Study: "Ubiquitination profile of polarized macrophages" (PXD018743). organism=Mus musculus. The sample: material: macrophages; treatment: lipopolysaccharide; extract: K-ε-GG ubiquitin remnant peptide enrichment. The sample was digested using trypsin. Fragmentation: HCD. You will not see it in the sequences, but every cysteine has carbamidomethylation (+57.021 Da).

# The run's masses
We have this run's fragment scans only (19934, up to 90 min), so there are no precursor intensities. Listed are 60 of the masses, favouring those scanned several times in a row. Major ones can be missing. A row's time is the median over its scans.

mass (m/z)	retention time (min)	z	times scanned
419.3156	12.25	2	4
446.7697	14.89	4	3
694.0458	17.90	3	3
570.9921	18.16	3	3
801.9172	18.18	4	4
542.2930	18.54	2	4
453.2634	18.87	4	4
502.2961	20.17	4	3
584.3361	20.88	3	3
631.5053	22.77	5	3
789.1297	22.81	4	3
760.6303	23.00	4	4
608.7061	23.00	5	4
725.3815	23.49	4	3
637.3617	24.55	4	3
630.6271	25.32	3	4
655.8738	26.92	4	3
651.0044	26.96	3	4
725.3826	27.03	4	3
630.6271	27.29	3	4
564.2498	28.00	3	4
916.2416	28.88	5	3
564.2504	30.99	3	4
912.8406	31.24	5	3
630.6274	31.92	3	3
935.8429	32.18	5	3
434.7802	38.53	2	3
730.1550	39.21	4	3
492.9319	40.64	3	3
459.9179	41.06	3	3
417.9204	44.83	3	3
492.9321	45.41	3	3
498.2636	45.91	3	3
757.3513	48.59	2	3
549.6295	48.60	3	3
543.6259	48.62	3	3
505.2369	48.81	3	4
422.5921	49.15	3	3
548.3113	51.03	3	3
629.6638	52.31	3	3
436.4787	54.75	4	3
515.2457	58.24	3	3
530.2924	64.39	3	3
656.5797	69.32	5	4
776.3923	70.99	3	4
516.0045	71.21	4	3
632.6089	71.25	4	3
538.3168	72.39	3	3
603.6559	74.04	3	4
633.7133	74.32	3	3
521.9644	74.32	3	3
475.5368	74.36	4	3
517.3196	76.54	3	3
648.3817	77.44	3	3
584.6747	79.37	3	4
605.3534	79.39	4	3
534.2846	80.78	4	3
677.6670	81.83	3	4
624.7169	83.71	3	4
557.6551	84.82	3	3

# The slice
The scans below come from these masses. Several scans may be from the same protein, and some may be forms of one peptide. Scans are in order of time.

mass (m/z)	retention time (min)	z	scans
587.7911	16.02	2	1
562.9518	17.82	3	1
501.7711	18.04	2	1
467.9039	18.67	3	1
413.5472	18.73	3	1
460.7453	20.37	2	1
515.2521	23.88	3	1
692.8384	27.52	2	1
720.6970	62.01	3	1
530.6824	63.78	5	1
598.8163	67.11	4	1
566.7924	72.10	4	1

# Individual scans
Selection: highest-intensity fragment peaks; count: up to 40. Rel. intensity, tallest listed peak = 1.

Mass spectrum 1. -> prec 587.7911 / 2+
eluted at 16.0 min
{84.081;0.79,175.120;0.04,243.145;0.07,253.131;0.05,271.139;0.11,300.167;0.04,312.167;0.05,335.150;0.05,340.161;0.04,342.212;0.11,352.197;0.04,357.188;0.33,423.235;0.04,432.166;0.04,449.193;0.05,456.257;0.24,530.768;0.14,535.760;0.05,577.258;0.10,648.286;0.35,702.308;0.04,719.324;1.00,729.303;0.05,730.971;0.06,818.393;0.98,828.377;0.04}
Top hit: NK[+114.0429]VAAQNCR
ID confidence: 0.99
Other candidates: none in contention
Matched peaks: 175.120 = y1 | 335.150 = y2 | 449.193 = y3 | 577.258 = y4 | 648.286 = y5 | 719.324 = y6 | 818.393 = y7 | 530.768 = y8++ | 357.188 = b2 | 456.257 = b3 | 432.166 = y3-NH3 | 340.161 = b2-NH3 | 271.139 = AAQ internal | 342.212 = K[+114.0429]V internal

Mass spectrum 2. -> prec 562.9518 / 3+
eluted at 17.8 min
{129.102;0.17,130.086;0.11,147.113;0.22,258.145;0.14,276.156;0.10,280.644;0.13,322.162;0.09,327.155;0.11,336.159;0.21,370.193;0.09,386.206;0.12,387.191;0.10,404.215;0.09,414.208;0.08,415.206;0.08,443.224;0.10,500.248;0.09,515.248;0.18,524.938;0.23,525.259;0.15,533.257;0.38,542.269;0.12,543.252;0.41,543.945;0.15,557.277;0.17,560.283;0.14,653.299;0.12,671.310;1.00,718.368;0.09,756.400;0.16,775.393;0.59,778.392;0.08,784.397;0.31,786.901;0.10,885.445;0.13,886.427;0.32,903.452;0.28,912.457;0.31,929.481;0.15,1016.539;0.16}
Top hit: ERQEQLQK[+114.0429]EQEK
ID confidence: 0.99
Other candidates: none in contention
Matched peaks: 147.113 = y1 | 276.156 = y2 | 404.215 = y3 | 533.257 = y4 | 775.393 = y5 | 903.452 = y6 | 1016.539 = y7 | 414.208 = b3 | 543.252 = b4 | 671.310 = b5 | 336.159 = b5++ | 784.397 = b6 | 912.457 = b7 | 129.102 = y1-H2O | 130.086 = y1-NH3 | 258.145 = y2-H2O | 386.206 = y3-H2O | 387.191 = y3-NH3 | 515.248 = y4-H2O | 885.445 = y6-H2O | 886.427 = y6-NH3 | 443.224 = y6-H2O++ | 653.299 = b5-H2O | 327.155 = b5-H2O++ | 756.400 = a6 | 557.277 = precursor-NH3+++ | 500.248 = QK[+114.0429]E internal | 542.269 = RQEQ internal

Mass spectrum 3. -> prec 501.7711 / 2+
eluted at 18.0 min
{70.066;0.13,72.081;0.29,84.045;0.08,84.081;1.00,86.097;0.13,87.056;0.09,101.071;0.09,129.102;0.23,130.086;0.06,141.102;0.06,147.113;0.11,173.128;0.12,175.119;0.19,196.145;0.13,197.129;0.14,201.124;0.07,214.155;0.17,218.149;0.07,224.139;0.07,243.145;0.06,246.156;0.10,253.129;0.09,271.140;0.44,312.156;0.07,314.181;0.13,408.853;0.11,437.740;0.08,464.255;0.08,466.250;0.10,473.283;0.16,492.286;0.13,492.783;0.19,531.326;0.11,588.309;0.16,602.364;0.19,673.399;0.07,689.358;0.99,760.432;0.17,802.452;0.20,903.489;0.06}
Top hit: AK[+114.0429]TDNIAR
ID confidence: 0.99
Other candidates: none in contention
Matched peaks: 175.119 = y1 | 246.156 = y2 | 473.283 = y4 | 588.309 = y5 | 689.358 = y6 | 466.250 = y7++ | 314.181 = b2 | 86.097 = imm. L/I | 87.056 = imm. N

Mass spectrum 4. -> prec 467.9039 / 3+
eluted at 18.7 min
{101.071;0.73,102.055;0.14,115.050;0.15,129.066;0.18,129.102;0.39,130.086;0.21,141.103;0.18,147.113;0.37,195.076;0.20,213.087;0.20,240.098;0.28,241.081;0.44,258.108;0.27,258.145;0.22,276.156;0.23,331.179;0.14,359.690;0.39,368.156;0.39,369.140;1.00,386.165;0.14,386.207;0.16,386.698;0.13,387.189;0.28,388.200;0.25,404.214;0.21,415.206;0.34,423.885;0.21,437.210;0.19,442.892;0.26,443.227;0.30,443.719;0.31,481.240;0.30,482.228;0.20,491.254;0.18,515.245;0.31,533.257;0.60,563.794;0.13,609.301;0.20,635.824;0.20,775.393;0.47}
Relative to scan 2, this peptide measures about 285.14 Da lighter. Shared peaks include that scan's y1, y2, y3, y4 and y5. Shifted by that mass: scan 2's b4 to 258.108 (b2 here), b5 to 386.165 (b3 here).
Top hit: QEQLQK[+114.0429]EQEK
ID confidence: 0.99
Other candidates: none in contention
Matched peaks: 147.113 = y1 | 276.156 = y2 | 404.214 = y3 | 533.257 = y4 | 775.393 = y5 | 388.200 = y5++ | 258.108 = b2 | 386.165 = b3 | 129.102 = y1-H2O | 130.086 = y1-NH3 | 258.145 = y2-H2O | 386.207 = y3-H2O | 387.189 = y3-NH3 | 515.245 = y4-H2O | 443.227 = y6-H2O++ | 443.719 = y6-NH3++ | 563.794 = y8-H2O++ | 240.098 = b2-H2O | 241.081 = b2-NH3 | 368.156 = b3-H2O | 369.140 = b3-NH3 | 481.240 = b4-H2O | 482.228 = b4-NH3 | 609.301 = b5-H2O | 101.071 = a1 | 102.055 = imm. E

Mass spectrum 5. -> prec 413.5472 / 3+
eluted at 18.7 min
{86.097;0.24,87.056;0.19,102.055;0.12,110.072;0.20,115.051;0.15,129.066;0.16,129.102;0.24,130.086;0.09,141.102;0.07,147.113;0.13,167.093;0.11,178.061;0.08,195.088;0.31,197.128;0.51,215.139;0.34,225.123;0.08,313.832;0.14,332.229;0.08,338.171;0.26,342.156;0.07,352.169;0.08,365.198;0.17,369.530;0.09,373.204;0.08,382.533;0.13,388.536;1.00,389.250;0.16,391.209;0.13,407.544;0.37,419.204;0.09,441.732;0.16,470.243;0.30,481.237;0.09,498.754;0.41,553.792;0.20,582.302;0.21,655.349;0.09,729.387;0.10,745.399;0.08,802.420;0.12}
Top hit: EIGHFHEK[+114.0429]K
ID confidence: 0.99
Other candidates: none in contention
Matched peaks: 147.113 = y1 | 389.250 = y2 | 655.349 = y4 | 802.420 = y5 | 470.243 = y6++ | 313.832 = y6+++ | 498.754 = y7++ | 129.102 = y1-H2O | 130.086 = y1-NH3 | 225.123 = b2-H2O | 419.204 = b4-H2O | 352.169 = b6-H2O++ | 102.055 = a1 | 215.139 = a2 | 407.544 = precursor-H2O+++ | 342.156 = GHF internal | 86.097 = imm. L/I | 110.072 = imm. H

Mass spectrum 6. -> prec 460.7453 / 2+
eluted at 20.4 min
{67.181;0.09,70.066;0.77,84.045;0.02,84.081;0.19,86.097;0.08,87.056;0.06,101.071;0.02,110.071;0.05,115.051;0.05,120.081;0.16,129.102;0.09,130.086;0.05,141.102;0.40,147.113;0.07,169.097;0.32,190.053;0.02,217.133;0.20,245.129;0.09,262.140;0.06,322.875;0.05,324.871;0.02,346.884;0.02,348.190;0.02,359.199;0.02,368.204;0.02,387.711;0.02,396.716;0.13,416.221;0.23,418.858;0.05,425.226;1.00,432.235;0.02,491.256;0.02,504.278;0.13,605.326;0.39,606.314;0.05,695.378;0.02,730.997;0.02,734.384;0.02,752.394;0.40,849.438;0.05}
Top hit: APFTK[+114.0429]DK
ID confidence: 0.99
Other candidates: none in contention
Matched peaks: 147.113 = y1 | 262.140 = y2 | 504.278 = y3 | 605.326 = y4 | 752.394 = y5 | 425.226 = y6++ | 169.097 = b2 | 129.102 = y1-H2O | 130.086 = y1-NH3 | 734.384 = y5-H2O | 416.221 = y6-H2O++ | 141.102 = a2 | 217.133 = PF-CO internal | 245.129 = PF internal | 70.066 = imm. P | 84.081 = imm. K-NH3 | 120.081 = imm. F

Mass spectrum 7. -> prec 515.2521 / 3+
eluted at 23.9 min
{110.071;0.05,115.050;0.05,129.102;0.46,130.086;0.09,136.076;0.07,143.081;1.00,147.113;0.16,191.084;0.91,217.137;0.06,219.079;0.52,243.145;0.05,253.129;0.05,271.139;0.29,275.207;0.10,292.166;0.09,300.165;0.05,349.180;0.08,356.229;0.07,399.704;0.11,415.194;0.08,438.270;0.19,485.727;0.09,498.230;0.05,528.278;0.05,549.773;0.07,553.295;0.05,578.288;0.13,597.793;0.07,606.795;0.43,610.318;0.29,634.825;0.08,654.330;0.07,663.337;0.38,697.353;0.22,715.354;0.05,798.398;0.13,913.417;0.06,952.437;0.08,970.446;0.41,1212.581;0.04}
Top hit: none found

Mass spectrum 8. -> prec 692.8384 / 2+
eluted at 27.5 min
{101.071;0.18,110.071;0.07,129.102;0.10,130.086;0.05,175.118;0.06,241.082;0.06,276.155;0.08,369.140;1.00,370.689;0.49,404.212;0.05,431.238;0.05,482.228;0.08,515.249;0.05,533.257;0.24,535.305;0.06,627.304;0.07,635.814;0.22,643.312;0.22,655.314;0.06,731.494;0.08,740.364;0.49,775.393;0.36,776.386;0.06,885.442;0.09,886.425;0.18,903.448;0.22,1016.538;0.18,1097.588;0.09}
Relative to scan 4, the neutral mass is about 17.03 Da lighter. The peaks in common include scan 4's y2, y3, y4 and y5. Shifted by that mass: scan 4's b2 to 241.082, b3 to 369.140.
Top hit: [-17.0265]-QEQLQK[+114.0429]EQEK
ID confidence: 0.99
Other candidates: none in contention
Matched peaks: 276.155 = y2 | 404.212 = y3 | 533.257 = y4 | 775.393 = y5 | 903.448 = y6 | 1016.538 = y7 | 241.082 = b2 | 369.140 = b3 | 482.228 = b4 | 129.102 = y1-H2O | 130.086 = y1-NH3 | 515.249 = y4-H2O | 885.442 = y6-H2O | 886.425 = y6-NH3 | 101.071 = imm. Q

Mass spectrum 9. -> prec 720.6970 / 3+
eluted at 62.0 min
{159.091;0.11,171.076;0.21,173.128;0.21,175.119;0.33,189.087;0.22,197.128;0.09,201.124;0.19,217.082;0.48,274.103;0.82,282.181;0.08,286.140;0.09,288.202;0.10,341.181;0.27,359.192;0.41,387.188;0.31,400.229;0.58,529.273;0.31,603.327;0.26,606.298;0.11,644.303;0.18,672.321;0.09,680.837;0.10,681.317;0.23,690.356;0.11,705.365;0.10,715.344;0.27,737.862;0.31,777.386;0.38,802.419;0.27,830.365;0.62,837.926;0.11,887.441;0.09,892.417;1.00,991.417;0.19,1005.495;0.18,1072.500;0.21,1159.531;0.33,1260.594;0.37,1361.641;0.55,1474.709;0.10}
Top hit: TDGLVSLLTTSK[+114.0429]DADEPQR
ID confidence: 0.99
Other candidates: none in contention
Matched peaks: 175.119 = y1 | 400.229 = y3 | 529.273 = y4 | 644.303 = y5 | 715.344 = y6 | 830.365 = y7 | 1072.500 = y8 | 1159.531 = y9 | 1260.594 = y10 | 1361.641 = y11 | 681.317 = y11++ | 1474.709 = y12 | 737.862 = y12++ | 837.926 = y14++ | 887.441 = y15++ | 217.082 = b2 | 274.103 = b3 | 387.188 = b4 | 672.321 = y11-H2O++ | 189.087 = a2 | 359.192 = a4 | 173.128 = SL-CO internal | 201.124 = SL internal | 286.140 = DGL internal

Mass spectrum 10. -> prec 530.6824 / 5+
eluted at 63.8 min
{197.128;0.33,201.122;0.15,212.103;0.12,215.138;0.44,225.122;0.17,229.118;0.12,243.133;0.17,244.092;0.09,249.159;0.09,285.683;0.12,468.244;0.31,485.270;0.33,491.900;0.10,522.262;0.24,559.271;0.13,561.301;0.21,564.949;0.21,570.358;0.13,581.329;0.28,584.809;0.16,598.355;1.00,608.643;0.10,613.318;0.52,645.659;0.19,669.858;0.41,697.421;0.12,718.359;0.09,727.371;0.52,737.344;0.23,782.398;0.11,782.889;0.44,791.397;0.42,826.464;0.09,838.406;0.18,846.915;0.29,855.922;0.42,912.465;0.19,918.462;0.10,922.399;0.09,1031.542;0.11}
Top hit: KLENIVELEQDLGHLK[+114.0429]DEREK
ID confidence: 0.95
Other candidates: none in contention
Matched peaks: 561.301 = y4 | 918.462 = y6 | 1031.542 = y7 | 584.809 = y8++ | 613.318 = y9++ | 669.858 = y10++ | 727.371 = y11++ | 791.397 = y12++ | 855.922 = y13++ | 912.465 = y14++ | 608.643 = y14+++ | 485.270 = b4 | 598.355 = b5 | 697.421 = b6 | 826.464 = b7 | 782.398 = y12-H2O++ | 782.889 = y12-NH3++ | 846.915 = y13-H2O++ | 468.244 = b4-NH3 | 581.329 = b5-NH3 | 570.358 = a5 | 201.122 = VE-CO internal | 215.138 = LE-CO internal | 225.122 = LE-H2O internal | 229.118 = VE internal | 243.133 = LE internal | 244.092 = EN internal

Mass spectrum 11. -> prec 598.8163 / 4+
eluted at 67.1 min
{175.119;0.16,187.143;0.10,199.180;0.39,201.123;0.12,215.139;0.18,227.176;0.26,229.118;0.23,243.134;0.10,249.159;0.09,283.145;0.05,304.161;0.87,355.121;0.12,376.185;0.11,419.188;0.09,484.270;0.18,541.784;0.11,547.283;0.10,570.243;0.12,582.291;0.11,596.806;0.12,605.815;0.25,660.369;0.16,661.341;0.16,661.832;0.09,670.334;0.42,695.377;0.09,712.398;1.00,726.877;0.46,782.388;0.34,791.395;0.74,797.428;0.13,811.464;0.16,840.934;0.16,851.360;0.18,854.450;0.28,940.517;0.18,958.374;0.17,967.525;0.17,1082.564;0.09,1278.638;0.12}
Top hit: K[+114.0429]LENIVELEQDLGHLKDER
ID confidence: 0.99
Other candidates: none in contention
Matched peaks: 175.119 = y1 | 304.161 = y2 | 419.188 = y3 | 547.283 = y4 | 660.369 = y5 | 797.428 = y6 | 854.450 = y7 | 967.525 = y8 | 484.270 = y8++ | 1082.564 = y9 | 541.784 = y9++ | 605.815 = y10++ | 670.334 = y11++ | 726.877 = y12++ | 791.395 = y13++ | 840.934 = y14++ | 712.398 = b5 | 811.464 = b6 | 940.517 = b7 | 596.806 = y10-H2O++ | 782.388 = y13-H2O++ | 582.291 = b4-NH3 | 695.377 = b5-NH3 | 201.123 = VE-CO internal | 215.139 = LE-CO internal | 229.118 = VE internal | 243.134 = LE internal

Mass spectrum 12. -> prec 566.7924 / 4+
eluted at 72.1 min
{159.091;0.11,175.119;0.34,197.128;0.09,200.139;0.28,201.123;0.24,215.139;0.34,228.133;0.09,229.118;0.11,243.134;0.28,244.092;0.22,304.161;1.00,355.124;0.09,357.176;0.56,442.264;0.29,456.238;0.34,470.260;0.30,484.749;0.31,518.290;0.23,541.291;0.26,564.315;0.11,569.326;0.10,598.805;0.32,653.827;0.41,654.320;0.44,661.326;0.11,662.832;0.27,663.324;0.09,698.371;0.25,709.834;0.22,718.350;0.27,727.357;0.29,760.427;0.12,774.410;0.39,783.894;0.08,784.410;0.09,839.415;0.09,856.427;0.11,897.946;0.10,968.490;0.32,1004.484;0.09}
Compared with scan 11, this peptide measures about 128.10 Da lighter. Recurring here: scan 11's y1 and y2. Shifted by that mass, divided by the ion's charge: scan 11's y12++ to 662.832 (y10++ here), y13++ to 727.357 (y11++ here).
Top hit: LENIVELEQDLGHLK[+114.0429]DER
ID confidence: 0.99
Other candidates: none in contention
Matched peaks: 175.119 = y1 | 304.161 = y2 | 661.326 = y4 | 774.410 = y5 | 456.238 = y6++ | 968.490 = y7 | 484.749 = y7++ | 541.291 = y8++ | 598.805 = y9++ | 662.832 = y10++ | 727.357 = y11++ | 783.894 = y12++ | 897.946 = y14++ | 243.134 = b2 | 357.176 = b3 | 470.260 = b4 | 569.326 = b5 | 698.371 = b6 | 653.827 = y10-H2O++ | 654.320 = y10-NH3++ | 718.350 = y11-H2O++ | 839.415 = y13-H2O++ | 215.139 = a2 | 442.264 = a4 | 200.139 = NI-CO internal | 201.123 = VE-CO internal | 228.133 = NI internal | 229.118 = VE internal | 244.092 = EN internal

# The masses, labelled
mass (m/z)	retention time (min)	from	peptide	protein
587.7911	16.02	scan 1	NK[+114.0429]VAAQNCR	Nfe2l2 (or a close relative)
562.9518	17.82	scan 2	ERQEQLQK[+114.0429]EQEK	Nfe2l2
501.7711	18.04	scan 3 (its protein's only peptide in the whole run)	AK[+114.0429]TDNIAR	Fam98b (rests on one peptide)
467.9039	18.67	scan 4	QEQLQK[+114.0429]EQEK	Nfe2l2
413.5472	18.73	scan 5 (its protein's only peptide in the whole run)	EIGHFHEK[+114.0429]K	Sh3bp2 (rests on one peptide)
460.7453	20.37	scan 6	APFTK[+114.0429]DK	Nfe2l2
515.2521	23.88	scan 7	no label	-
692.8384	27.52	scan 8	[-17.0265]-QEQLQK[+114.0429]EQEK	Nfe2l2
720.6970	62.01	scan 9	TDGLVSLLTTSK[+114.0429]DADEPQR	Galk1
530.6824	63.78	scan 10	KLENIVELEQDLGHLK[+114.0429]DEREK	Nfe2l2
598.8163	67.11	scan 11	K[+114.0429]LENIVELEQDLGHLKDER	Nfe2l2
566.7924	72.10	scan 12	LENIVELEQDLGHLK[+114.0429]DER	Nfe2l2

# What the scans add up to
- Scans 1, 2, 4, 6, 8, 10, 11 and 12: 7 peptides of Nuclear factor erythroid 2-related factor 2 (Nfe2l2, Q60795). These scans cover residues 57-68, 431-437, 499-507 and 510-530 of its 597 residues. 1 of the peptides could also come from a close relative.